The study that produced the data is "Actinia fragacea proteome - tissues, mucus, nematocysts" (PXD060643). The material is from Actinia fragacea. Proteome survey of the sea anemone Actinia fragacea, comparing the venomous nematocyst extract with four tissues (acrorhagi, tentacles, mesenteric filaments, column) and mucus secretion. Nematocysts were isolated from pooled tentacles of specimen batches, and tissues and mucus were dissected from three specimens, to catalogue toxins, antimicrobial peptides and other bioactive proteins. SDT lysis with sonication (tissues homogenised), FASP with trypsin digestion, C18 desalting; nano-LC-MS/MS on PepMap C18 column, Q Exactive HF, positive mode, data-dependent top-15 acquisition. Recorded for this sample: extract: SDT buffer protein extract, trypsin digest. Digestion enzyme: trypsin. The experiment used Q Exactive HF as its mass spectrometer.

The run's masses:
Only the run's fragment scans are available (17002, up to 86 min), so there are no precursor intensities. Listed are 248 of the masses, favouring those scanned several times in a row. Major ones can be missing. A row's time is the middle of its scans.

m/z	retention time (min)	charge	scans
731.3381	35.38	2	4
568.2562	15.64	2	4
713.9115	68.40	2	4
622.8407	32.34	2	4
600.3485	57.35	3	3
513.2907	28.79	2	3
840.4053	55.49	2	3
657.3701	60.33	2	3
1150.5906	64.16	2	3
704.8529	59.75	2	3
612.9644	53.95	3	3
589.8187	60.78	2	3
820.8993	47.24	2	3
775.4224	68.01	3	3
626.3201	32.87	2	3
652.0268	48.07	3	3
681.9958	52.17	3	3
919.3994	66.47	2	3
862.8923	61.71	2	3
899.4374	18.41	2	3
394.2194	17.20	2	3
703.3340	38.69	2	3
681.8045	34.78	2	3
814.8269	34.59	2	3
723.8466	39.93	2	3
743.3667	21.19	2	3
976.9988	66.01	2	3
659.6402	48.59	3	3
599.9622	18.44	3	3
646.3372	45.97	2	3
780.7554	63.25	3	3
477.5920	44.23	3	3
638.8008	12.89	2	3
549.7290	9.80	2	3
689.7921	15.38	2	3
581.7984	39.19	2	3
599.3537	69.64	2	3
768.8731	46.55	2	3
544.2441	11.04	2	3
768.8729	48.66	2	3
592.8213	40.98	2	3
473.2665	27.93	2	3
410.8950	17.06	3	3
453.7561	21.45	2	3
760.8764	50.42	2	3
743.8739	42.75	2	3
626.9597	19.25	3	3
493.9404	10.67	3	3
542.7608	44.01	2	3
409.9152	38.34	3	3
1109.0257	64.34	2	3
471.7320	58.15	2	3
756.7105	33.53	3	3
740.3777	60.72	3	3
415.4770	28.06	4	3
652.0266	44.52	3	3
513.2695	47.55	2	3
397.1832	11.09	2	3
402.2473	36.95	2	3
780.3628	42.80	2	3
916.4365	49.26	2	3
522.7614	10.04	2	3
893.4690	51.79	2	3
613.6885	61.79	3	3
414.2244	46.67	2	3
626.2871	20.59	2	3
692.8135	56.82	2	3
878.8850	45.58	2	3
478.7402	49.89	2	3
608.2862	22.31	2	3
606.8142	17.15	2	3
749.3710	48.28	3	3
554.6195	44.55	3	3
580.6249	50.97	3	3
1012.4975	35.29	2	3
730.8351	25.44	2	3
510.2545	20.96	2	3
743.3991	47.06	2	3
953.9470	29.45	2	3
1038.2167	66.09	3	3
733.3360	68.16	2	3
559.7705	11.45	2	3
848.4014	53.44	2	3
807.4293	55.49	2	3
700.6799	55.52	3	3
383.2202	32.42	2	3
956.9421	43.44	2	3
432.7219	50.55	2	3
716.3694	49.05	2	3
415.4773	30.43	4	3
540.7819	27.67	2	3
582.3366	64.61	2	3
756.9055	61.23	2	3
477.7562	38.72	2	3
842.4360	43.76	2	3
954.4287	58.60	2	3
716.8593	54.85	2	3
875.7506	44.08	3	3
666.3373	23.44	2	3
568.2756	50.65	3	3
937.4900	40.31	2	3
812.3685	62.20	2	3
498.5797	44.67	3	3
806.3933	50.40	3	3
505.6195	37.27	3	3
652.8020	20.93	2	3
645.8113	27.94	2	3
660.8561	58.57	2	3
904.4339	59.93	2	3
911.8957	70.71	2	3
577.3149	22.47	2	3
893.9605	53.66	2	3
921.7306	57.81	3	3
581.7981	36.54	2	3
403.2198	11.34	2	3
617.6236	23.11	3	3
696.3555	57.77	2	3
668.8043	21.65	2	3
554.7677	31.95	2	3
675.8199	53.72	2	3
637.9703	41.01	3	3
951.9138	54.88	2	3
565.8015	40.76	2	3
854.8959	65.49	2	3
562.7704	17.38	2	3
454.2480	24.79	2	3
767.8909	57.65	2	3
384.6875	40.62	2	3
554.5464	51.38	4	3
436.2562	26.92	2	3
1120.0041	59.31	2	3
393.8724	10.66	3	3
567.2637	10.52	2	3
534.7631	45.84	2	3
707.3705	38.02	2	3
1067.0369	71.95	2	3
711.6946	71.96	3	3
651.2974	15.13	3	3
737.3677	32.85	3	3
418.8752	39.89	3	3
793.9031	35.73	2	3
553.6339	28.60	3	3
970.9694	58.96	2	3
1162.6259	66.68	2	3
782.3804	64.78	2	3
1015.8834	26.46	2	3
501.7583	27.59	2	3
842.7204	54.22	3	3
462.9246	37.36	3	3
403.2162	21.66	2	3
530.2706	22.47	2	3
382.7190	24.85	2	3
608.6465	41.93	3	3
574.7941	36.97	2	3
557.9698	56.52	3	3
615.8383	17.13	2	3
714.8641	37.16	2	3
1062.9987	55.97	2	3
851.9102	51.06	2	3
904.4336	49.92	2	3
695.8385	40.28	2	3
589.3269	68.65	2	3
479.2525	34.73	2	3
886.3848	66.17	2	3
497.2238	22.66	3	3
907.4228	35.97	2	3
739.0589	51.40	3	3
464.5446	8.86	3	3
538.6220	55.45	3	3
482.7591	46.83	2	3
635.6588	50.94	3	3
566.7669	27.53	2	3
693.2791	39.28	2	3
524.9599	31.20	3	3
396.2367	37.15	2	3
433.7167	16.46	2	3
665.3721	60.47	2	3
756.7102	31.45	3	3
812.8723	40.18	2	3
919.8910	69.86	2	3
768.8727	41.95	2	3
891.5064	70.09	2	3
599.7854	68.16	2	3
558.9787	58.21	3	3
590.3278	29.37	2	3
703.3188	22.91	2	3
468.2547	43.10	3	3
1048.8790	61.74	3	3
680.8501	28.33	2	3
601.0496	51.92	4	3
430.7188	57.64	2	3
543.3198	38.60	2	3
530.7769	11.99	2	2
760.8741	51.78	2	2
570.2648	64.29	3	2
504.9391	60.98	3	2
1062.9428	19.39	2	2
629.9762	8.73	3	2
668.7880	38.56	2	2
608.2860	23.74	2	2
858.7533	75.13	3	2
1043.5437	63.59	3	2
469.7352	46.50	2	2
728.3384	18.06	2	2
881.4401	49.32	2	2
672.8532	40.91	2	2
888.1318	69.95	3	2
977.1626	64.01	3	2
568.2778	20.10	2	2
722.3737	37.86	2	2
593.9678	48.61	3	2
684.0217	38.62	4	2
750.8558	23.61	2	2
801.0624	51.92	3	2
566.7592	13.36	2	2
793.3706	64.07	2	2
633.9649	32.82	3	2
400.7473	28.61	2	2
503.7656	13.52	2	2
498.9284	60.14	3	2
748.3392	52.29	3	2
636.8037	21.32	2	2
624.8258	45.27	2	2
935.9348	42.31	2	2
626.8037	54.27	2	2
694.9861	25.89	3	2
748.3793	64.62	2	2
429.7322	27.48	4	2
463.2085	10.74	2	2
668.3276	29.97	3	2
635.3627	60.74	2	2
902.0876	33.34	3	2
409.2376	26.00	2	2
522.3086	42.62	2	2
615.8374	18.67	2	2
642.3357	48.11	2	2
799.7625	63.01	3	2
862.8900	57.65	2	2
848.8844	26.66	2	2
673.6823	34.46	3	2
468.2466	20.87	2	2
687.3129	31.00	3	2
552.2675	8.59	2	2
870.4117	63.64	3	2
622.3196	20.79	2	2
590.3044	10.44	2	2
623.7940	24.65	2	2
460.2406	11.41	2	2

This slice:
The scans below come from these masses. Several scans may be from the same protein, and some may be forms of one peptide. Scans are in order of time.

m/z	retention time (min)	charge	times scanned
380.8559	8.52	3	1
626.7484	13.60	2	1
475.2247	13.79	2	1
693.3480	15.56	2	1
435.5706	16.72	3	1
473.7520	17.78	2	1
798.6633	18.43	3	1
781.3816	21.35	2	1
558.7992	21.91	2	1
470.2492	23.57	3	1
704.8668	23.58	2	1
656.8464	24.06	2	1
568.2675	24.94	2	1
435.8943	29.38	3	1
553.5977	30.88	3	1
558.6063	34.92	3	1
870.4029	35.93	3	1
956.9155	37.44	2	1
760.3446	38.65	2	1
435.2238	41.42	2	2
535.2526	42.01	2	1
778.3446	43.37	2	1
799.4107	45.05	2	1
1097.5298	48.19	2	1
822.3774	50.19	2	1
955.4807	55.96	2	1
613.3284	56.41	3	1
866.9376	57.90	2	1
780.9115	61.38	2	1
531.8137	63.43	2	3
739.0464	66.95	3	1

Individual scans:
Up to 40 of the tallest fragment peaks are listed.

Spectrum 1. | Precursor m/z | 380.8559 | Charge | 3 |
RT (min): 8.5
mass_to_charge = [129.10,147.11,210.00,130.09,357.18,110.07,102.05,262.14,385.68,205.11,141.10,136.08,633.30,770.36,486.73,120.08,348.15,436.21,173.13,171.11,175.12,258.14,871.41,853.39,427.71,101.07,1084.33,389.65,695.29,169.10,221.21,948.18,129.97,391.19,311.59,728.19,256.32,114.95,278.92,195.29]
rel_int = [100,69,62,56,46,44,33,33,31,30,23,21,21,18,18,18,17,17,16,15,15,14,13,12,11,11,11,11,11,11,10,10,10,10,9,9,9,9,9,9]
Matched peaks: 147.11 = y1 +K, 262.14 = y2 +D, 633.30 = y5 +EEI, 770.36 = y6 +H, 385.68 = y6²⁺, 871.41 = y7 +T, 436.21 = y7²⁺, 486.73 = y8²⁺ +T, 357.18 = y9³⁺ +P, 169.10 = b2 +AP, 129.10 = y1-H2O, 130.09 = y1-NH3, 141.10 = a2, 102.05 = imm E, 110.07 = imm H
Putative peptide: APTTHEEIDK [99%]
Source protein: Splicing factor 3B subunit 1 (LOC116293217, A0A6P8HJB8, Actinia tenebrosa)

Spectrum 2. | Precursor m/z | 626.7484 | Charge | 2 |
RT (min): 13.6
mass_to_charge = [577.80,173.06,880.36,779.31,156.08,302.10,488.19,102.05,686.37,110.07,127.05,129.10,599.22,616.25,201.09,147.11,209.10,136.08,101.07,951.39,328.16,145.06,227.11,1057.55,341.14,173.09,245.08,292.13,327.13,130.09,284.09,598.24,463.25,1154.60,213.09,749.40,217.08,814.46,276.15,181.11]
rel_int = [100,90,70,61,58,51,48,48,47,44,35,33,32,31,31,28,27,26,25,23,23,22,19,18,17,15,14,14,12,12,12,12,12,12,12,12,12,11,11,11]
Matched peaks: 156.08 = y1 +H, 227.11 = y2 +A, 328.16 = y3 +T, 488.19 = y4 +C(cam), 616.25 = y5 +Q, 779.31 = y6 +Y, 880.36 = y7 +T, 951.39 = y8 +A, 598.24 = y10²⁺ +DE, 173.06 = b2 +GD, 302.10 = b3 +E, 209.10 = y2-H2O, 599.22 = y5-NH3, 284.09 = b3-H2O, 145.06 = a2, 173.09 = internal-AT, 201.09 = internal-EA, 217.08 = internal-DE-CO, 245.08 = internal-DE, 292.13 = internal-YQ, 101.07 = imm Q, 102.05 = imm E, 110.07 = imm H, 136.08 = imm Y
Putative peptide: GDEATYQC(cam)TAH [99%]
Source protein: Hemicentin-1-like (LOC116308725, A0A6P8J4T8, Actinia tenebrosa)

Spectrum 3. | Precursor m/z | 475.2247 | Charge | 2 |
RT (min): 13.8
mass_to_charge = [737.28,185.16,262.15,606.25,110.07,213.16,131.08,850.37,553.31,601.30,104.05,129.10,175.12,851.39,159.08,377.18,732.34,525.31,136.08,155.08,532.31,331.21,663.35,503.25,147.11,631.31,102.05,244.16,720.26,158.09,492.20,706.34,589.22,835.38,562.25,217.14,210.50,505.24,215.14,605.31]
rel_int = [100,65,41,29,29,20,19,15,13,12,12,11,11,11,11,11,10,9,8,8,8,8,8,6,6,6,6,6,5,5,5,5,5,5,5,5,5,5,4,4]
Matched peaks: 175.12 = y1 +R, 262.15 = y2 +S, 377.18 = y3 +D, 492.20 = y4 +D, 606.25 = y5 +N, 737.28 = y6 +M, 850.37 = y7 +I, 213.16 = b2 +VI, 158.09 = y1-NH3, 589.22 = y5-NH3, 720.26 = y6-NH3, 185.16 = a2, 104.05 = imm M
Putative peptide: VIMNDDSR [99%]
Source protein: Uncharacterized protein LOC116305851 isoform X1 (LOC116305851, A0A6P8IWC8, Actinia tenebrosa)

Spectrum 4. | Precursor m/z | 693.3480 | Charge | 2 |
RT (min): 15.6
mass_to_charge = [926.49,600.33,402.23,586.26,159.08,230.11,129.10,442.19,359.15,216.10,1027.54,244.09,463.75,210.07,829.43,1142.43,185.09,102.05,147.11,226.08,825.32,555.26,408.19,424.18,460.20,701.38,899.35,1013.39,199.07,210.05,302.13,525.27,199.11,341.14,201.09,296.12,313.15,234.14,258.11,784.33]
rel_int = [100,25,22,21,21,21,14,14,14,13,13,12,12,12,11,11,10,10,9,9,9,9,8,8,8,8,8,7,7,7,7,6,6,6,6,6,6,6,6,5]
Matched peaks: 147.11 = y1 +K, 234.14 = y2 +S, 402.23 = y4 +PA, 600.33 = y6 +PT, 701.38 = y7 +T, 829.43 = y9 +GA, 926.49 = y10 +P, 463.75 = y10²⁺, 1027.54 = y11 +T, 159.08 = b2 +TG, 230.11 = b3 +A, 359.15 = b4 +E, 460.20 = b5 +T, 129.10 = y1-H2O, 341.14 = b4-H2O, 442.19 = b5-H2O, 199.11 = internal-TP, 201.09 = internal-AE, 258.11 = internal-GAE, 302.13 = internal-AET, 525.27 = internal-PGATPT, 102.05 = imm E
Putative peptide: TGAETPGATPTPASK [99%]
Source protein: Splicing factor 3B subunit 1 (LOC116293217, A0A6P8HJB8, Actinia tenebrosa)

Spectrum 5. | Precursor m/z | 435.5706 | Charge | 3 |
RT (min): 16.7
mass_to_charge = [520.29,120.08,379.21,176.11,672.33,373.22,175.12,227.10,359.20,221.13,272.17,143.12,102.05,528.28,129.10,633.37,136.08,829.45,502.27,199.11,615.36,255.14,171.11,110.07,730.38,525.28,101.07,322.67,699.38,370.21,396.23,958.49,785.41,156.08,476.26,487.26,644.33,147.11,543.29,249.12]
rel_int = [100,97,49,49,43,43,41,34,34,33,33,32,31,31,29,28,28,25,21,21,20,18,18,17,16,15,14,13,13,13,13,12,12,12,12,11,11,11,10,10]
Matched peaks: 175.12 = y1 +R, 272.17 = y2 +P, 373.22 = y3 +T, 520.29 = y4 +F, 633.37 = y5 +L, 543.29 = b4, 672.33 = b5 +E, 785.41 = b6 +L, 255.14 = y2-NH3, 502.27 = y4-H2O, 615.36 = y5-H2O, 396.23 = b3-H2O, 525.28 = b4-H2O, 644.33 = a5, 171.11 = internal-TP-CO, 199.11 = internal-TP, 221.13 = internal-FT-CO, 249.12 = internal-FT, 102.05 = imm E, 120.08 = imm F
Putative peptide: RKEEELFTPR [99%]
Source protein: Transcription initiation factor TFIID subunit 7-like (LOC116304420, A0A6P8ISQ7, Actinia tenebrosa)

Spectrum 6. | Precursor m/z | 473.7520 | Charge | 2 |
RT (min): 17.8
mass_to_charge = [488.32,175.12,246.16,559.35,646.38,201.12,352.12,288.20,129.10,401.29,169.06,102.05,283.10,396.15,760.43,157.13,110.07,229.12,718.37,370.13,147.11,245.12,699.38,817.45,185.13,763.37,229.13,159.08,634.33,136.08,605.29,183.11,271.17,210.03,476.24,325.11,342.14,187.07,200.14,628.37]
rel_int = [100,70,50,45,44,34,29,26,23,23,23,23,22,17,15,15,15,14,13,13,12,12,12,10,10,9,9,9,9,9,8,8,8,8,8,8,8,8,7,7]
Matched peaks: 175.12 = y1 +R, 288.20 = y2 +I, 401.29 = y3 +L, 488.32 = y4 +S, 559.35 = y5 +A, 646.38 = y6 +S, 760.43 = y7 +N, 817.45 = y8 +G, 187.07 = b2 +EG, 271.17 = y2-NH3, 628.37 = y6-H2O, 169.06 = b2-H2O, 283.10 = b3-H2O, 370.13 = b4-H2O, 102.05 = a1, 159.08 = a2, 183.11 = internal-SL-H2O, 201.12 = internal-SL
Putative peptide: EGNSASLIR [99%]
Source protein: Hemicentin-1-like (LOC116308725, A0A6P8J4T8, Actinia tenebrosa)

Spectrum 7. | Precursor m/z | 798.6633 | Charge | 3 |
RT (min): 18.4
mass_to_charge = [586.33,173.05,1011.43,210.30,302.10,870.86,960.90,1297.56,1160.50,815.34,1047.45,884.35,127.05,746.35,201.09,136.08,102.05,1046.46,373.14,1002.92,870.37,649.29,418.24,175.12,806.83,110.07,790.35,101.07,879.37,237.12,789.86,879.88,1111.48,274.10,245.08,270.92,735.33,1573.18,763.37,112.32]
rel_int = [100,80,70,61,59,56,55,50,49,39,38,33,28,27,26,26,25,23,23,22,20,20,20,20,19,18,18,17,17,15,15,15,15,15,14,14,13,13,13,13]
Compared with scan 2, this peptide measures about 1141.49 Da heavier. The peaks in common include that scan's b2 and b3. Shifted by that mass: scan 2's y1 to 1297.56 (y12 here).
Matched peaks: 175.12 = y1 +R, 418.24 = y4 +ATA, 586.33 = y6 +PA, 746.35 = y7 +C(cam), 1046.46 = y10 +GNE, 1160.50 = y11 +N, 1297.56 = y12 +H, 649.29 = y12²⁺, 735.33 = y14²⁺ +TA, 815.34 = y15²⁺ +C(cam), 879.37 = y16²⁺ +Q, 960.90 = y17²⁺ +Y, 1011.43 = y18²⁺ +T, 173.05 = b2 +GD, 302.10 = b3 +E, 373.14 = b4 +A, 806.83 = y15-NH3²⁺, 870.37 = y16-H2O²⁺, 870.86 = y16-NH3²⁺, 1002.92 = y18-NH3²⁺, 274.10 = a3, 201.09 = internal-EA, 245.08 = internal-DE, 101.07 = imm Q, 102.05 = imm E, 110.07 = imm H, 136.08 = imm Y
Putative peptide: GDEATYQC(cam)TAHNGNEC(cam)PAATAR [99%]
Source protein: Hemicentin-1-like (LOC116308725, A0A6P8J4T8, Actinia tenebrosa)

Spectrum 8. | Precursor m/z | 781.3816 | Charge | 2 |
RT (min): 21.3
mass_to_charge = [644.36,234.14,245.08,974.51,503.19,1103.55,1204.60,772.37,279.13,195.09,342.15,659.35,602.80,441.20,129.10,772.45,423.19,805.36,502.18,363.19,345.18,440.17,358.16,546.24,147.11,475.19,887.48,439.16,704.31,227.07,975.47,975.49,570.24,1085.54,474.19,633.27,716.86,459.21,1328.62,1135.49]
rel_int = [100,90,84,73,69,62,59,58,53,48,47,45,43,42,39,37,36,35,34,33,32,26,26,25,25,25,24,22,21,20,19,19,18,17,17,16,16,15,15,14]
Matched peaks: 147.11 = y1 +K, 234.14 = y2 +S, 363.19 = y3 +E, 644.36 = y6 +PAI, 772.45 = y7 +K, 887.48 = y8 +D, 974.51 = y9 +S, 1103.55 = y10 +E, 1204.60 = y11 +T, 602.80 = y11²⁺, 659.35 = y12²⁺ +L, 716.86 = y13²⁺ +D, 245.08 = b2 +ED, 358.16 = b3 +L, 459.21 = b4 +T, 1328.62 = b12, 129.10 = y1-H2O, 345.18 = y3-H2O, 1085.54 = y10-H2O, 227.07 = b2-H2O, 441.20 = b4-H2O, 570.24 = b5-H2O, 772.37 = precursor-H2O²⁺
Putative peptide: EDLTESDKPAIESK [99%]
Source protein: Glutamic acid-rich protein-like (LOC116293607, A0A6P8HPD5, Actinia tenebrosa)

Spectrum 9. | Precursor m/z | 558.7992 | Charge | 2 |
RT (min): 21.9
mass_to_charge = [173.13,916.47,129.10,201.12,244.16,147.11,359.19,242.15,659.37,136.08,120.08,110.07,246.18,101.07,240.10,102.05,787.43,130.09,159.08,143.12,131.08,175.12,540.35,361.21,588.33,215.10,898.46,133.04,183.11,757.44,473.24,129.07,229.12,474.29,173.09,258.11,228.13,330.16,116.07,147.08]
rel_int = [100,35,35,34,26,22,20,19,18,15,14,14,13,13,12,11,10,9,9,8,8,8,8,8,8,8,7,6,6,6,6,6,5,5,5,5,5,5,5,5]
Matched peaks: 147.11 = y1 +K, 246.18 = y2 +V, 361.21 = y3 +D, 474.29 = y4 +L, 588.33 = y5 +N, 659.37 = y6 +A, 787.43 = y7 +Q, 916.47 = y8 +E, 201.12 = b2 +TV, 330.16 = b3 +E, 129.10 = y1-H2O, 130.09 = y1-NH3, 898.46 = y8-H2O, 183.11 = b2-H2O, 173.13 = a2, 215.10 = internal-DV, 228.13 = internal-NL, 229.12 = internal-VE, 240.10 = internal-EQ-H2O, 258.11 = internal-EQ, 101.07 = imm Q, 102.05 = imm E
Putative peptide: TVEQANLDVK [99%]
Source protein: Titin-like isoform X8 (LOC116288075, A0A6P8H5C3, Actinia tenebrosa)

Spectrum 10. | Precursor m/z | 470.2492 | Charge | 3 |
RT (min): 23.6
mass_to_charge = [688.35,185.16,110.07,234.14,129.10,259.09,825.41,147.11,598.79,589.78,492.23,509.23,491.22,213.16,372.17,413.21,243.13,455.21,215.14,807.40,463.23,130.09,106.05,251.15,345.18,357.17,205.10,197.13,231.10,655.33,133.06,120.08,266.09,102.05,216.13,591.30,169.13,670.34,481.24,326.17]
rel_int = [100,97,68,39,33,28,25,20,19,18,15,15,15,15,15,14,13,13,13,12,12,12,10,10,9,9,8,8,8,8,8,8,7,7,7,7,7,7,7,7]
Matched peaks: 147.11 = y1 +K, 234.14 = y2 +S, 492.23 = y4 +EE, 591.30 = y5 +V, 688.35 = y6 +P, 825.41 = y7 +H, 413.21 = y7²⁺, 598.79 = y10²⁺ +EEI, 655.33 = y11²⁺ +I, 213.16 = b2 +VI, 129.10 = y1-H2O, 130.09 = y1-NH3, 216.13 = y2-H2O, 345.18 = y3-H2O, 670.34 = y6-H2O, 807.40 = y7-H2O, 589.78 = y10-H2O²⁺, 185.16 = a2, 169.13 = internal-PV-CO, 197.13 = internal-PV, 215.14 = internal-IE-CO, 231.10 = internal-EE-CO, 243.13 = internal-IE, 251.15 = internal-IH, 259.09 = internal-EE, 326.17 = internal-PVE, 372.17 = internal-IEE, 455.21 = internal-PVEE, 463.23 = internal-HPVE, 509.23 = internal-EEIH, 102.05 = imm E, 110.07 = imm H
Putative peptide: VIEEIHPVEESK [99%]
Source protein: Glutamic acid-rich protein-like (LOC116293607, A0A6P8HPD5, Actinia tenebrosa)

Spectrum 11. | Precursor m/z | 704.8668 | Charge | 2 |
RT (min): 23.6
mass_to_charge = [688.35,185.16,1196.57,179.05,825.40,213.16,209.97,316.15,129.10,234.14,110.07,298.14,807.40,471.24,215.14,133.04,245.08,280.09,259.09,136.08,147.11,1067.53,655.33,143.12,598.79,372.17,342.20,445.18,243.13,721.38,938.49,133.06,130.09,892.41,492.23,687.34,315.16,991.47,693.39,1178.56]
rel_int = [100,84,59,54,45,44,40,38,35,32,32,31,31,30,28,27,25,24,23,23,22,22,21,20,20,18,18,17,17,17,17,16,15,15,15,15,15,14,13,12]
Same neutral mass as scan 10, in a different charge state and at about the same time. The peaks in common include scan 10's b2, y1, y2, y4, y6, y7, y10²⁺ and y11²⁺.
Matched peaks: 147.11 = y1 +K, 234.14 = y2 +S, 492.23 = y4 +EE, 688.35 = y6 +PV, 825.40 = y7 +H, 938.49 = y8 +I, 1067.53 = y9 +E, 1196.57 = y10 +E, 598.79 = y10²⁺, 655.33 = y11²⁺ +I, 213.16 = b2 +VI, 342.20 = b3 +E, 471.24 = b4 +E, 721.38 = b6 +IH, 129.10 = y1-H2O, 130.09 = y1-NH3, 807.40 = y7-H2O, 1178.56 = y10-H2O, 185.16 = a2, 693.39 = a6, 215.14 = internal-IE-CO, 243.13 = internal-IE, 259.09 = internal-EE, 372.17 = internal-IEE, 110.07 = imm H
Putative peptide: VIEEIHPVEESK [99%]
Source protein: Glutamic acid-rich protein-like (LOC116293607, A0A6P8HPD5, Actinia tenebrosa)

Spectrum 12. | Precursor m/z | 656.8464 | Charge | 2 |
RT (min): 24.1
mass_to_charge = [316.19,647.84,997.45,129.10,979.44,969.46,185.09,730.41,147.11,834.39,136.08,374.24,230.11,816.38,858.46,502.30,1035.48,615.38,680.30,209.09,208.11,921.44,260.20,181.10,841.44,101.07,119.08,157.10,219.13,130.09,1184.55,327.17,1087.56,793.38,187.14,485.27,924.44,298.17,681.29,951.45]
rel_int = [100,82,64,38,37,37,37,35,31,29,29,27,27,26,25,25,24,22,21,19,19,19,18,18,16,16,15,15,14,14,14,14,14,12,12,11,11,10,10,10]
Matched peaks: 147.11 = y1 +K, 260.20 = y2 +L, 374.24 = y3 +N, 502.30 = y4 +Q, 615.38 = y5 +I, 730.41 = y6 +D, 858.46 = y7 +Q, 1087.56 = y9 +TQ, 327.17 = b3 +QPT, 129.10 = y1-H2O, 130.09 = y1-NH3, 485.27 = y4-NH3, 841.44 = y7-NH3, 208.11 = b2-H2O, 209.09 = b2-NH3, 680.30 = b6-H2O, 681.29 = b6-NH3, 793.38 = b7-H2O, 921.44 = b8-H2O, 1035.48 = b9-H2O, 101.07 = a1, 647.84 = precursor-H2O²⁺, 230.11 = internal-TQ
Putative peptide: QPTQQDIQNLK [99%]
Source protein: Toll-interacting protein-like (LOC116294132, A0A6P8HR13, Actinia tenebrosa)

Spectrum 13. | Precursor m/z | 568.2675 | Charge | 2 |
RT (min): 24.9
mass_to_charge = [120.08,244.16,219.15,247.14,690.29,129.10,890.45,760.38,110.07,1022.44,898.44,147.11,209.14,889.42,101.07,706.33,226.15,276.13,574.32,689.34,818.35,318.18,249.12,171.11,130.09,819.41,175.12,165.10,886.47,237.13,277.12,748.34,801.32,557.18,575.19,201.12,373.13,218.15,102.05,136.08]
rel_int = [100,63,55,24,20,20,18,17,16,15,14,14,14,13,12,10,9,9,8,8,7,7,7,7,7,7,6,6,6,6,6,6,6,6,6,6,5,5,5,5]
Matched peaks: 147.11 = y1 +K, 244.16 = y2 +P, 690.29 = y6, 818.35 = y7 +Q, 1022.44 = y9 +GF, 171.11 = b2 +LG, 318.18 = b3 +F, 129.10 = y1-H2O, 130.09 = y1-NH3, 226.15 = y2-H2O, 801.32 = y7-NH3, 276.13 = internal-FQ, 101.07 = imm Q, 102.05 = imm E, 120.08 = imm F
Putative peptide: LGFQSEDDPK [99%]
Source protein: Actin-like (LOC116303049, A0A6P8IPH7, Actinia tenebrosa)

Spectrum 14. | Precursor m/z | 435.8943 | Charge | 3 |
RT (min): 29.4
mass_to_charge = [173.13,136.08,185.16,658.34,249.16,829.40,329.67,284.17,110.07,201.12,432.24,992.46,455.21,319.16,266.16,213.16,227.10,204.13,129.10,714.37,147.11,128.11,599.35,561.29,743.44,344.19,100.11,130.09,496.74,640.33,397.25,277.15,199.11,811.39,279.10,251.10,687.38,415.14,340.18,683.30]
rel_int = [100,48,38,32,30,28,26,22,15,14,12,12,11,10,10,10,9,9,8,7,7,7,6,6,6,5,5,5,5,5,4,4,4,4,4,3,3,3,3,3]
Matched peaks: 147.11 = y1 +K, 284.17 = y2 +H, 397.25 = y3 +I, 599.35 = y5 +TT, 714.37 = y6 +D, 829.40 = y7 +D, 992.46 = y8 +Y, 496.74 = y8²⁺, 201.12 = b2 +SI, 129.10 = y1-H2O, 130.09 = y1-NH3, 266.16 = y2-H2O, 811.39 = y7-H2O, 173.13 = a2, 249.16 = internal-LY-CO, 251.10 = internal-YD-CO, 277.15 = internal-LY, 279.10 = internal-YD, 110.07 = imm H, 136.08 = imm Y
Putative peptide: SILYDDTTIHK [99%]
Source protein: Proteasome subunit alpha type (LOC116299572, A0A6P8I685, Actinia tenebrosa)

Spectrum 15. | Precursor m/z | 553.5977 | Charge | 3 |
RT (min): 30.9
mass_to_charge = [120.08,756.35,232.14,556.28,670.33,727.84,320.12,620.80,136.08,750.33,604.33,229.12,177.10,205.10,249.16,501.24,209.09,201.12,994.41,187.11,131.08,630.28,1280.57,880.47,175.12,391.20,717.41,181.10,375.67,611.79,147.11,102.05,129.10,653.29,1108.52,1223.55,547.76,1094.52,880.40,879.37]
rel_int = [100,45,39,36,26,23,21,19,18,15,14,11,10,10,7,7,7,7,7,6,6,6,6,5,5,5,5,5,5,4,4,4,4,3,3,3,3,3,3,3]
Matched peaks: 175.12 = y1 +R, 232.14 = y2 +G, 501.24 = y5 +GPD, 630.28 = y6 +E, 556.28 = y10²⁺, 620.80 = y11²⁺ +E, 670.33 = y12²⁺ +V, 727.84 = y13²⁺ +D, 756.35 = y14²⁺ +G, 205.10 = b2 +FG, 320.12 = b3 +D, 1094.52 = y10-NH3, 547.76 = y10-NH3²⁺, 1223.55 = y11-NH3, 611.79 = y11-H2O²⁺, 177.10 = a2, 201.12 = internal-VE-CO, 229.12 = internal-VE, 102.05 = imm E, 120.08 = imm F
Putative peptide: FGDVEPIRDEGPDGR [99%]
Source protein: Uncharacterized protein LOC116305851 isoform X1 (LOC116305851, A0A6P8IWC8, Actinia tenebrosa)

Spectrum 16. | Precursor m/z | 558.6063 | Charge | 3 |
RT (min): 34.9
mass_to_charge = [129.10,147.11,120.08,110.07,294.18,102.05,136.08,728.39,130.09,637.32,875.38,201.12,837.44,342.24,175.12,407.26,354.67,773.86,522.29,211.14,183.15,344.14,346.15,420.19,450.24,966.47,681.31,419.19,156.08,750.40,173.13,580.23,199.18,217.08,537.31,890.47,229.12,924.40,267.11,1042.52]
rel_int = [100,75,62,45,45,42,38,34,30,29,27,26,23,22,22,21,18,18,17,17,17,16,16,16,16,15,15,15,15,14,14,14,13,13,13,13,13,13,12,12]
Matched peaks: 147.11 = y1 +K, 294.18 = y2 +F, 407.26 = y3 +I, 522.29 = y4 +D, 637.32 = y5 +D, 750.40 = y6 +L, 837.44 = y7 +S, 966.47 = y8 +E, 681.31 = y11²⁺ +HEE, 450.24 = b4, 354.67 = b6²⁺ +EE, 419.19 = b7²⁺ +E, 924.40 = b8 +S, 129.10 = y1-H2O, 130.09 = y1-NH3, 346.15 = b6-NH3²⁺, 173.13 = internal-SL-CO, 201.12 = internal-SL, 217.08 = internal-ES, 229.12 = internal-LD, 267.11 = internal-HE, 344.14 = internal-LDD, 580.23 = internal-PSHEE, 102.05 = imm E, 110.07 = imm H, 120.08 = imm F
Putative peptide: KPSHEEESLDDIFK [99%]
Source protein: Transcription initiation factor TFIID subunit 7-like (LOC116304420, A0A6P8ISQ7, Actinia tenebrosa)

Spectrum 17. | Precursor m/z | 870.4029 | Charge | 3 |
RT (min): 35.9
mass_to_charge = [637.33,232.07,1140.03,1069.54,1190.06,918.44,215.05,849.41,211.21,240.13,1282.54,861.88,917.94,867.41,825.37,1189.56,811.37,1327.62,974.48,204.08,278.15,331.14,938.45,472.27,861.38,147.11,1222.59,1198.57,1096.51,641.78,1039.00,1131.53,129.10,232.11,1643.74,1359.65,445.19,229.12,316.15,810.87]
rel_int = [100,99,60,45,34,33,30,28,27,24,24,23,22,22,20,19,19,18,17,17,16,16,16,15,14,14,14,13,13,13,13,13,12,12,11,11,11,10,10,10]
Matched peaks: 637.33 = y5, 849.41 = y7 +PD, 1222.59 = y11, 1359.65 = y12 +H, 810.87 = y14²⁺ +TC(cam), 867.41 = y15²⁺ +L, 917.94 = y16²⁺ +T, 974.48 = y17²⁺ +L, 1039.00 = y18²⁺ +E, 1096.51 = y19²⁺ +D, 1140.03 = y20²⁺ +S, 1189.56 = y21²⁺ +V, 232.07 = b2 +AC(cam), 331.14 = b3 +V, 204.08 = a2, 445.19 = internal-SDEL, 811.37 = y14²⁺ M+1, 918.44 = y16²⁺ M+1, 1190.06 = y21²⁺ M+1
Putative peptide: AC(cam)VSDELTLTC(cam)HTSGKPDPTTYR [99%]
Source protein: Hemicentin-1-like (LOC116308725, A0A6P8J4T8, Actinia tenebrosa)

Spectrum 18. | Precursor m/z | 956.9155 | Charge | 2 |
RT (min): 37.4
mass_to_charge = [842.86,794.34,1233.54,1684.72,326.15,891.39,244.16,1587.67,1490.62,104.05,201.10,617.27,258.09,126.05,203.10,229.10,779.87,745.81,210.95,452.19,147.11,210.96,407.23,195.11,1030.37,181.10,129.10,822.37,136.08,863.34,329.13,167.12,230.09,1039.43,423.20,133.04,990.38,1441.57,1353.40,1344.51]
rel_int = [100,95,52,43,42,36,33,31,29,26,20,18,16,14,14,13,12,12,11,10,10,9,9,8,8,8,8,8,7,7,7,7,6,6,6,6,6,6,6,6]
Matched peaks: 147.11 = y1 +K, 244.16 = y2 +P, 407.23 = y3 +Y, 822.37 = y7, 1039.43 = y9 +GC(cam), 1233.54 = y11 +PP, 617.27 = y11²⁺, 1490.62 = y13 +PC(cam), 745.81 = y13²⁺, 1587.67 = y14 +P, 794.34 = y14²⁺, 1684.72 = y15 +P, 842.86 = y15²⁺, 891.39 = y16²⁺ +P, 229.10 = b2 +MP, 326.15 = b3 +P, 423.20 = b4 +P, 129.10 = y1-H2O, 201.10 = a2, 167.12 = internal-PP-CO, 195.11 = internal-PP, 230.09 = internal-PC(cam)-CO, 258.09 = internal-PC(cam), 452.19 = internal-PPPC(cam), 104.05 = imm M, 133.04 = imm C(cam), 136.08 = imm Y
Putative peptide: MPPPPC(cam)PPGC(cam)PSAC(cam)YPK [99%]
Source protein: Leucine-rich repeat extensin-like protein 3 (LOC116296498, A0A6P8I6N5, Actinia tenebrosa)

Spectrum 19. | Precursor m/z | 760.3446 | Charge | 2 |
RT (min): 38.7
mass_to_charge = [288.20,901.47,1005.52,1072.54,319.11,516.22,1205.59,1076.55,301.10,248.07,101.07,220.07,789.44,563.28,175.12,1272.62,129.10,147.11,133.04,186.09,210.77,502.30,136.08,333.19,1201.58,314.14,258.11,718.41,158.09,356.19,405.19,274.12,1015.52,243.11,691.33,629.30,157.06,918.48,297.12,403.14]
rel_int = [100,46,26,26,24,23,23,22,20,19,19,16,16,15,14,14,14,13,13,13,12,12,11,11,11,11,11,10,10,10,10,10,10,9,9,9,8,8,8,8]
Matched peaks: 147.11 = y1 +K, 333.19 = y2 +W, 563.28 = y4 +TE, 691.33 = y5 +Q, 901.47 = y7 +PL, 1015.52 = y8 +N, 1072.54 = y9 +G, 1201.58 = y10 +E, 1272.62 = y11 +A, 248.07 = b2 +C(cam)S, 319.11 = b3 +A, 129.10 = y1-H2O, 301.10 = b3-H2O, 133.04 = a1, 220.07 = a2, 258.11 = internal-AEG, 101.07 = imm Q
Putative peptide: C(cam)SAEGNPLQTEWK [99%]
Source protein: Uncharacterized protein LOC116305851 isoform X1 (LOC116305851, A0A6P8IWC8, Actinia tenebrosa)

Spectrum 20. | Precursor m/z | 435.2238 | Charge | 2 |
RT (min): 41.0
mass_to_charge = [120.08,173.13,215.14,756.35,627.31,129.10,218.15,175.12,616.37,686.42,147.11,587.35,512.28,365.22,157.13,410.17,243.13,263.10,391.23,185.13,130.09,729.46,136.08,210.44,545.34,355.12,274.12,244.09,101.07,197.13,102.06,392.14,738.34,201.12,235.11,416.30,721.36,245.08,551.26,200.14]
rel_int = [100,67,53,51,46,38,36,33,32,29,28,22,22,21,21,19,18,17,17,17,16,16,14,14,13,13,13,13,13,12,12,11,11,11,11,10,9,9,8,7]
Matched peaks: 147.11 = y1 +K, 218.15 = y2 +A, 365.22 = y3 +F, 512.28 = y4 +F, 627.31 = y5 +D, 756.35 = y6 +E, 243.13 = b2 +LE, 129.10 = y1-H2O, 130.09 = y1-NH3, 200.14 = y2-H2O, 201.12 = y2-NH3, 738.34 = y6-H2O, 215.14 = a2, 235.11 = internal-DF-CO, 245.08 = internal-ED, 263.10 = internal-DF, 392.14 = internal-EDF, 410.17 = internal-DFF, 102.06 = imm E, 120.08 = imm F
Putative peptide: LEDFFAK [99%]
Source protein: Protein CDV3 homolog (LOC116291778, A0A6P8HQD0, Actinia tenebrosa)

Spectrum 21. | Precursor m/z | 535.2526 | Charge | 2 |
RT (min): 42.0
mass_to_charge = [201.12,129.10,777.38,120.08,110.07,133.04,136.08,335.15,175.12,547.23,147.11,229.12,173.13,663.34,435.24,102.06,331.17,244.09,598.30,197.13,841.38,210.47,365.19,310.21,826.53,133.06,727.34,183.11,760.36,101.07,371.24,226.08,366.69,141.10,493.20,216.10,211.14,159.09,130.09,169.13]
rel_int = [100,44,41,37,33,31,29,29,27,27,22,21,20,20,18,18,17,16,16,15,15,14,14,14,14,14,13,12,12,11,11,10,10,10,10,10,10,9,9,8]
Matched peaks: 175.12 = y1 +R, 435.24 = y3 +LM(ox), 598.30 = y4 +Y, 727.34 = y5 +E, 841.38 = y6 +N, 229.12 = b2 +DL, 371.24 = y3-CH4SO, 663.34 = y5-CH4SO, 777.38 = y6-CH4SO, 201.12 = a2, 102.06 = imm E, 136.08 = imm Y
Putative peptide: DLNEYLM(ox)R [99%]
Source protein: Actin-like (LOC116303049, A0A6P8IPH7, Actinia tenebrosa)

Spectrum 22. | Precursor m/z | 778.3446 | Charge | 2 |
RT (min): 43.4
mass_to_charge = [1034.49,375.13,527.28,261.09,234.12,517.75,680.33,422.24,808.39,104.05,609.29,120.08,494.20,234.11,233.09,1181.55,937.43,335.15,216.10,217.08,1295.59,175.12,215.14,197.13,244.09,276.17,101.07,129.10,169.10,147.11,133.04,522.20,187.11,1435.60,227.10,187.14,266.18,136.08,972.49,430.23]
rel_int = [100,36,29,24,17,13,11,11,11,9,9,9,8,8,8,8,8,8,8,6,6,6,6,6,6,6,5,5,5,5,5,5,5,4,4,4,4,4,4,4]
Matched peaks: 175.12 = y1 +R, 276.17 = y2 +T, 609.29 = y5 +GFE, 680.33 = y6 +A, 808.39 = y7 +Q, 937.43 = y8 +E, 1034.49 = y9 +P, 517.75 = y9²⁺, 1181.55 = y10 +F, 1295.59 = y11 +N, 261.09 = b2 +ME, 375.13 = b3 +N, 522.20 = b4 +F, 233.09 = a2, 494.20 = a4, 216.10 = internal-EN-CO, 227.10 = internal-PE, 244.09 = internal-EN, 101.07 = imm Q, 104.05 = imm M, 120.08 = imm F
Putative peptide: MENFPEQAGFETR [99%]
Source protein: Glutamic acid-rich protein-like (LOC116293607, A0A6P8HPD5, Actinia tenebrosa)

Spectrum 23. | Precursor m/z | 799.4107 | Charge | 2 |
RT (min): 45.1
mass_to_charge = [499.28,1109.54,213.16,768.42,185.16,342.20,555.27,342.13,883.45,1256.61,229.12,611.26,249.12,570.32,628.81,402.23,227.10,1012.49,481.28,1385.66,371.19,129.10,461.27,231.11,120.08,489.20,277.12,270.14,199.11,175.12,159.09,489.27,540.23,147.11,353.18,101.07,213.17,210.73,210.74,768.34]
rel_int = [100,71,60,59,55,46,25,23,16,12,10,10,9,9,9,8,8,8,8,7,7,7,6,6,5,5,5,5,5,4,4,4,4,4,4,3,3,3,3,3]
Matched peaks: 147.11 = y1 +K, 402.23 = y4 +PSA, 499.28 = y5 +P, 570.32 = y6 +A, 768.42 = y8 +PT, 883.45 = y9 +D, 1012.49 = y10 +E, 1109.54 = y11 +P, 555.27 = y11²⁺, 1256.61 = y12 +F, 628.81 = y12²⁺, 1385.66 = y13 +E, 213.16 = b2 +LV, 342.20 = b3 +E, 489.27 = b4 +F, 129.10 = y1-H2O, 481.28 = y5-H2O, 185.16 = a2, 461.27 = a4, 199.11 = internal-PT, 227.10 = internal-PE, 229.12 = internal-VE, 249.12 = internal-EF-CO, 270.14 = internal-PTA, 277.12 = internal-EF, 342.13 = internal-PED, 353.18 = internal-APPS, 489.20 = internal-FPED, 540.23 = internal-PEDPT, 611.26 = internal-PEDPTA, 120.08 = imm F
Putative peptide: LVEFPEDPTAPPSAK [99%]
Source protein: Glucosamine-6-phosphate isomerase (LOC116307094, A0A6P8J7L0, Actinia tenebrosa)

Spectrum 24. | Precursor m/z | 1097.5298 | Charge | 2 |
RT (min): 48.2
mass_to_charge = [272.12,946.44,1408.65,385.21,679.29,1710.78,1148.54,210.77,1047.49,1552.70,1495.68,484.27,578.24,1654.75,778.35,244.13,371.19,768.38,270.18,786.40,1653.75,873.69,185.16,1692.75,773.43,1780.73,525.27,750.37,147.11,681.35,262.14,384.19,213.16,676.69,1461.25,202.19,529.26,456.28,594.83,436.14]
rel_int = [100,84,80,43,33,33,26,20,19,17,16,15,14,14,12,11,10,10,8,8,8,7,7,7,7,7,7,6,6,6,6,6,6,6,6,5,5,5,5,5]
Matched peaks: 147.11 = y1 +K, 262.14 = y2 +D, 578.24 = y5 +SND, 679.29 = y6 +T, 778.35 = y7 +V, 946.44 = y9 +PA, 1047.49 = y10 +T, 1148.54 = y11 +T, 1408.65 = y13 +PY, 1495.68 = y14 +S, 1552.70 = y15 +G, 1653.75 = y16 +T, 1710.78 = y17 +G, 272.12 = b3 +DGV, 385.21 = b4 +I, 484.27 = b5 +V, 786.40 = b9, 1692.75 = y17-H2O, 681.35 = b8-H2O, 768.38 = b9-H2O, 244.13 = a3, 456.28 = a5, 185.16 = internal-VI-CO, 213.16 = internal-VI, 270.18 = internal-GVI, 371.19 = internal-TTPA, 1654.75 = y16 M+1
Putative peptide: DGVIVGTGSPYTTPAVTSNDDK [99%]
Source protein: Hemicentin-1-like (LOC116308725, A0A6P8J4T8, Actinia tenebrosa)

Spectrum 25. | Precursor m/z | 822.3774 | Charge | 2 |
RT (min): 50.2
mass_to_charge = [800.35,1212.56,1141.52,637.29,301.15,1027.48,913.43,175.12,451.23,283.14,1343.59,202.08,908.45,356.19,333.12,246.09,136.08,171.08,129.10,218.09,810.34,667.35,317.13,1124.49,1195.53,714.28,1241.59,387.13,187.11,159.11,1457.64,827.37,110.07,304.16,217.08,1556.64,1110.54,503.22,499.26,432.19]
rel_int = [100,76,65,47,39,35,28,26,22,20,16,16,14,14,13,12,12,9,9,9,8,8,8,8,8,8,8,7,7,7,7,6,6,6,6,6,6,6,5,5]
Matched peaks: 175.12 = y1 +R, 304.16 = y2 +E, 451.23 = y3 +F, 637.29 = y5 +GE, 800.35 = y6 +Y, 913.43 = y7 +I, 1027.48 = y8 +N, 1141.52 = y9 +N, 1212.56 = y10 +A, 1343.59 = y11 +M, 1457.64 = y12 +N, 187.11 = b2 +VS, 301.15 = b3 +N, 432.19 = b4 +M, 503.22 = b5 +A, 1124.49 = y9-NH3, 1195.53 = y10-NH3, 283.14 = b3-H2O, 714.28 = b7-NH3, 827.37 = b8-NH3, 159.11 = a2, 202.08 = internal-SN, 218.09 = internal-NM-CO, 246.09 = internal-NM, 317.13 = internal-NMA, 333.12 = internal-SNM, 136.08 = imm Y
Putative peptide: VSNMANNIYGEFER [99%]
Source protein: C-Jun-amino-terminal kinase-interacting protein 4-like (LOC116296064, A0A6P8I4P9, Actinia tenebrosa)

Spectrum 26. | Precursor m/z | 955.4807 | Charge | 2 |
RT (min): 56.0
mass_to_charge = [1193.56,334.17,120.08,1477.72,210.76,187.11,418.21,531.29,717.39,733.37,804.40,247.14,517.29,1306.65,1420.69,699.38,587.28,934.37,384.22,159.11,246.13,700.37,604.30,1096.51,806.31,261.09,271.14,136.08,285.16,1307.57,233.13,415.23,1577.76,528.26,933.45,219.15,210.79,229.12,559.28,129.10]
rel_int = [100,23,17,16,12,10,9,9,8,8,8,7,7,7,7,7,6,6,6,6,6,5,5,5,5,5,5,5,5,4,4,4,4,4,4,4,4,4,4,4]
Matched peaks: 517.29 = y4, 733.37 = y6 +SE, 804.40 = y7 +A, 933.45 = y8 +E, 1096.51 = y9 +Y, 1193.56 = y10 +P, 1306.65 = y11 +I, 1420.69 = y12 +N, 1477.72 = y13 +G, 187.11 = b2 +SV, 334.17 = b3 +F, 604.30 = b6 +VGN, 717.39 = b7 +I, 129.10 = y1-H2O, 415.23 = b4-H2O, 587.28 = b6-NH3, 699.38 = b7-H2O, 700.37 = b7-NH3, 159.11 = a2, 219.15 = internal-VF-CO, 247.14 = internal-VF, 271.14 = internal-VGN, 285.16 = internal-GNI, 384.22 = internal-VGNI, 418.21 = internal-FVGN, 120.08 = imm F, 136.08 = imm Y
Putative peptide: SVFVGNIPYEASEEQLK [99%]
Source protein: Cleavage stimulation factor subunit 2-like (LOC116286964, A0A6P8H9K7, Actinia tenebrosa)

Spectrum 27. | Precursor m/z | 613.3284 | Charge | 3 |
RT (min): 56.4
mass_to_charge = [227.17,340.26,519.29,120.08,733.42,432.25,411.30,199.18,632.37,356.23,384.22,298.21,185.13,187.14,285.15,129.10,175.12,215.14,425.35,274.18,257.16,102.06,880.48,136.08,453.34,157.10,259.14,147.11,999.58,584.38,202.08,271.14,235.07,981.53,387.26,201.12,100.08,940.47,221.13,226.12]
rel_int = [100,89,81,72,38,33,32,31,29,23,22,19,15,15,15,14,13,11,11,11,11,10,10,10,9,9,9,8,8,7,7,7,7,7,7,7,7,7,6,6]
Matched peaks: 175.12 = y1 +R, 432.25 = y4 +GVT, 519.29 = y5 +S, 632.37 = y6 +I, 733.42 = y7 +T, 880.48 = y8 +F, 981.53 = y9 +T, 157.10 = b2 +VG, 271.14 = b4 +GG, 384.22 = b5 +I, 259.14 = y2-NH3, 940.47 = b11-H2O, 129.10 = a2, 356.23 = a5, 187.14 = internal-TI-CO, 201.12 = internal-IS, 215.14 = internal-TI, 285.15 = internal-GGGI, 102.06 = imm E, 120.08 = imm F
Putative peptide: VGGGIVGSTETFTISGVTR [99%]
Source protein: Hemicentin-1-like (LOC116308725, A0A6P8J4T8, Actinia tenebrosa)

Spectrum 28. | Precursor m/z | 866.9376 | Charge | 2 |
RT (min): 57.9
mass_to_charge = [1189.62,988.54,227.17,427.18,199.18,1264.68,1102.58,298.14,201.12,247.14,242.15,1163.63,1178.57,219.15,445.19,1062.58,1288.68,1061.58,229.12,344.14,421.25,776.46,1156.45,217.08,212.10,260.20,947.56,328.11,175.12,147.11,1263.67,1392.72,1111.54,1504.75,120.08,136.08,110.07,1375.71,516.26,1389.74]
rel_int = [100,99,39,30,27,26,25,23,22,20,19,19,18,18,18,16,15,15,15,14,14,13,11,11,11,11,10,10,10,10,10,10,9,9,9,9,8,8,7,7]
Matched peaks: 175.12 = y1 +R, 421.25 = y3 +FV, 776.46 = y6 +EII, 988.54 = y8 +PD, 1102.58 = y9 +N, 1189.62 = y10 +S, 1288.68 = y11 +V, 1389.74 = y12 +T, 1504.75 = y13 +D, 229.12 = b2 +VE, 344.14 = b3 +D, 445.19 = b4 +T, 427.18 = b4-H2O, 201.12 = a2, 199.18 = internal-II-CO, 212.10 = internal-NP, 217.08 = internal-DT, 219.15 = internal-FV-CO, 227.17 = internal-II, 247.14 = internal-FV, 120.08 = imm F
Putative peptide: VEDTVSNPDEIIFVR [99%]
Source protein: Uncharacterized protein LOC116305851 isoform X1 (LOC116305851, A0A6P8IWC8, Actinia tenebrosa)

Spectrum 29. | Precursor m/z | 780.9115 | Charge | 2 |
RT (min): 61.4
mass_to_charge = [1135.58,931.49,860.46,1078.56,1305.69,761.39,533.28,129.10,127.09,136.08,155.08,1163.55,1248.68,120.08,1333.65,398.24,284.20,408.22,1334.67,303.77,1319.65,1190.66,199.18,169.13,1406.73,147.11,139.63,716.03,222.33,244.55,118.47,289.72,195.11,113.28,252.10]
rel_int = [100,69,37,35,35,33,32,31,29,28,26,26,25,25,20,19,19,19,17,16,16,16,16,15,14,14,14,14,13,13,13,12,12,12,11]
Matched peaks: 533.28 = y5, 761.39 = y7 +VE, 860.46 = y8 +V, 931.49 = y9 +A, 1078.56 = y10 +F, 1135.58 = y11 +G, 1248.68 = y12 +L, 1305.69 = y13 +G, 1406.73 = y14 +T, 155.08 = b2 +GP, 408.22 = b5-H2O, 127.09 = a2, 120.08 = imm F
Putative peptide: GPTGLGFAVVEGPGFR [99%]
Source protein: Multiple PDZ domain protein-like (LOC116308225, A0A6P8J4B2, Actinia tenebrosa)

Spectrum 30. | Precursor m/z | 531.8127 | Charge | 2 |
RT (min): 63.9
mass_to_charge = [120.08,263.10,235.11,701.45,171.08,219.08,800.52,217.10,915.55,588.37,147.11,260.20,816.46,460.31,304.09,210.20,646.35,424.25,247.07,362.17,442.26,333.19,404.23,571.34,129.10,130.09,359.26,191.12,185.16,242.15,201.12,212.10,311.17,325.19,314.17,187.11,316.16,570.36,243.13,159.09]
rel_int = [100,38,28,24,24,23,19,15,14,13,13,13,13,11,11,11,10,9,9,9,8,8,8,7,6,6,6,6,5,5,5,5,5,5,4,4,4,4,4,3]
Matched peaks: -
Putative peptide: none found

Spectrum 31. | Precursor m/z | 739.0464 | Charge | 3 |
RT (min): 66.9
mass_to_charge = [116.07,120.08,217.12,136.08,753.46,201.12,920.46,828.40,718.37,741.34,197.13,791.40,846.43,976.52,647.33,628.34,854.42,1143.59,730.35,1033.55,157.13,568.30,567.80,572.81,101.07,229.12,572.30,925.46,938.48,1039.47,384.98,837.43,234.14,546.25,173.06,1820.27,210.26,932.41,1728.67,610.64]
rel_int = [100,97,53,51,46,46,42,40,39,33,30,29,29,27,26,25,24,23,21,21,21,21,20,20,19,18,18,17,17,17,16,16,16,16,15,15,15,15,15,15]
Matched peaks: 234.14 = y2 +SK, 647.33 = y6, 718.37 = y7 +A, 846.43 = y8 +Q, 1143.59 = y11 +PSL, 572.30 = y11²⁺, 741.34 = b7, 854.42 = b8 +I, 925.46 = b9 +A, 217.12 = y2-NH3, 568.30 = internal-PSLQAA, 101.07 = imm Q, 120.08 = imm F, 572.81 = y11²⁺ M+1
Putative peptide: APEINSEIAFPSLQAAVQDSK [90%]
Source protein: Protein CDV3 homolog (LOC116291778, A0A6P8HQD0, Actinia tenebrosa)

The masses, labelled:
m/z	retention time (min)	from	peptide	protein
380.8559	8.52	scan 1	APTTHEEIDK	Splicing factor 3B subunit 1 (A0A6P8HJB8)
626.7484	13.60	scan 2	GDEATYQC(cam)TAH	Hemicentin-1-like (A0A6P8J4T8)
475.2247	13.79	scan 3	VIMNDDSR	Uncharacterized protein LOC116305851 isoform X1 (A0A6P8IWC8)
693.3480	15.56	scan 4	TGAETPGATPTPASK	Splicing factor 3B subunit 1 (A0A6P8HJB8)
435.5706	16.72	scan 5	RKEEELFTPR	Transcription initiation factor TFIID subunit 7-like (A0A6P8ISQ7)
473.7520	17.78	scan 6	EGNSASLIR	Hemicentin-1-like (A0A6P8J4T8)
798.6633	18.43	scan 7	GDEATYQC(cam)TAHNGNEC(cam)PAATAR	Hemicentin-1-like (A0A6P8J4T8)
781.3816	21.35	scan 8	EDLTESDKPAIESK	Glutamic acid-rich protein-like (A0A6P8HPD5)
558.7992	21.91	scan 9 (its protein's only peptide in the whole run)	TVEQANLDVK	Titin-like isoform X8 (A0A6P8H5C3) (rests on one peptide)
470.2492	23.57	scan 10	VIEEIHPVEESK	Glutamic acid-rich protein-like (A0A6P8HPD5)
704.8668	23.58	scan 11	VIEEIHPVEESK	Glutamic acid-rich protein-like (A0A6P8HPD5)
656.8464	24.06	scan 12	QPTQQDIQNLK	Toll-interacting protein-like (A0A6P8HR13)
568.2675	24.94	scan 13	LGFQSEDDPK	Actin-like (A0A6P8IPH7)
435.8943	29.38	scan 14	SILYDDTTIHK	Proteasome subunit alpha type (A0A6P8I685)
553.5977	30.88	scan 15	FGDVEPIRDEGPDGR	Uncharacterized protein LOC116305851 isoform X1 (A0A6P8IWC8)
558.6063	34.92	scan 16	KPSHEEESLDDIFK	Transcription initiation factor TFIID subunit 7-like (A0A6P8ISQ7)
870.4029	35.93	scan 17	AC(cam)VSDELTLTC(cam)HTSGKPDPTTYR	Hemicentin-1-like (A0A6P8J4T8)
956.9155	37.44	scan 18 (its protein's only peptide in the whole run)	MPPPPC(cam)PPGC(cam)PSAC(cam)YPK	Leucine-rich repeat extensin-like protein 3 (A0A6P8I6N5) (rests on one peptide)
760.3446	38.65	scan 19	C(cam)SAEGNPLQTEWK	Uncharacterized protein LOC116305851 isoform X1 (A0A6P8IWC8)
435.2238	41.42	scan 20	LEDFFAK	Protein CDV3 homolog (A0A6P8HQD0)
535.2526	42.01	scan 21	DLNEYLM(ox)R	Actin-like (A0A6P8IPH7)
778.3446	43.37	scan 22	MENFPEQAGFETR	Glutamic acid-rich protein-like (A0A6P8HPD5)
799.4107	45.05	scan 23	LVEFPEDPTAPPSAK	Glucosamine-6-phosphate isomerase (A0A6P8J7L0)
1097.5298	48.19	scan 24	DGVIVGTGSPYTTPAVTSNDDK	Hemicentin-1-like (A0A6P8J4T8)
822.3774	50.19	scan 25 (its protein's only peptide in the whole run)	VSNMANNIYGEFER	C-Jun-amino-terminal kinase-interacting protein 4-like (A0A6P8I4P9) (rests on one peptide)
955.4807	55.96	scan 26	SVFVGNIPYEASEEQLK	Cleavage stimulation factor subunit 2-like (A0A6P8H9K7)
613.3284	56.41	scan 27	VGGGIVGSTETFTISGVTR	Hemicentin-1-like (A0A6P8J4T8)
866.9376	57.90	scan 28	VEDTVSNPDEIIFVR	Uncharacterized protein LOC116305851 isoform X1 (A0A6P8IWC8)
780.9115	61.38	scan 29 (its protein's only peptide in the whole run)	GPTGLGFAVVEGPGFR	Multiple PDZ domain protein-like (A0A6P8J4B2) (rests on one peptide)
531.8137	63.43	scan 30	no label	-
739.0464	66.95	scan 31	APEINSEIAFPSLQAAVQDSK	Protein CDV3 homolog (A0A6P8HQD0)

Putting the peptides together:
- Scans 1 and 4: 2 peptides of Splicing factor 3B subunit 1 (LOC116293217, A0A6P8HJB8, Actinia tenebrosa). These scans cover residues 7-16 and 332-346 of its 1318 residues.
- Scans 2, 6, 7, 17, 24 and 27: 6 peptides of Hemicentin-1-like (LOC116308725, A0A6P8J4T8, Actinia tenebrosa). These scans cover residues 190-211, 364-382, 741-762, 902-910 and 1139-1161 of its 1601 residues.
- Scans 3, 15, 19 and 28: 4 peptides of Uncharacterized protein LOC116305851 isoform X1 (LOC116305851, A0A6P8IWC8, Actinia tenebrosa). These scans cover residues 33-47, 51-65, 88-95 and 249-261 of its 409 residues.
- Scans 5 and 16: 2 peptides of Transcription initiation factor TFIID subunit 7-like (LOC116304420, A0A6P8ISQ7, Actinia tenebrosa). These scans cover residues 236-245 and 251-264 of its 318 residues.
- Scans 8, 10, 11 and 22: 3 peptides of Glutamic acid-rich protein-like (LOC116293607, A0A6P8HPD5, Actinia tenebrosa). These scans cover residues 168-181, 265-277 and 415-426 of its 693 residues.
- Scans 13 and 21: 2 peptides of Actin-like (LOC116303049, A0A6P8IPH7, Actinia tenebrosa). These scans cover residues 15-24 and 171-178 of its 350 residues.
- Scans 20 and 31: 2 peptides of Protein CDV3 homolog (LOC116291778, A0A6P8HQD0, Actinia tenebrosa). These scans cover residues 61-67 and 226-246 of its 288 residues.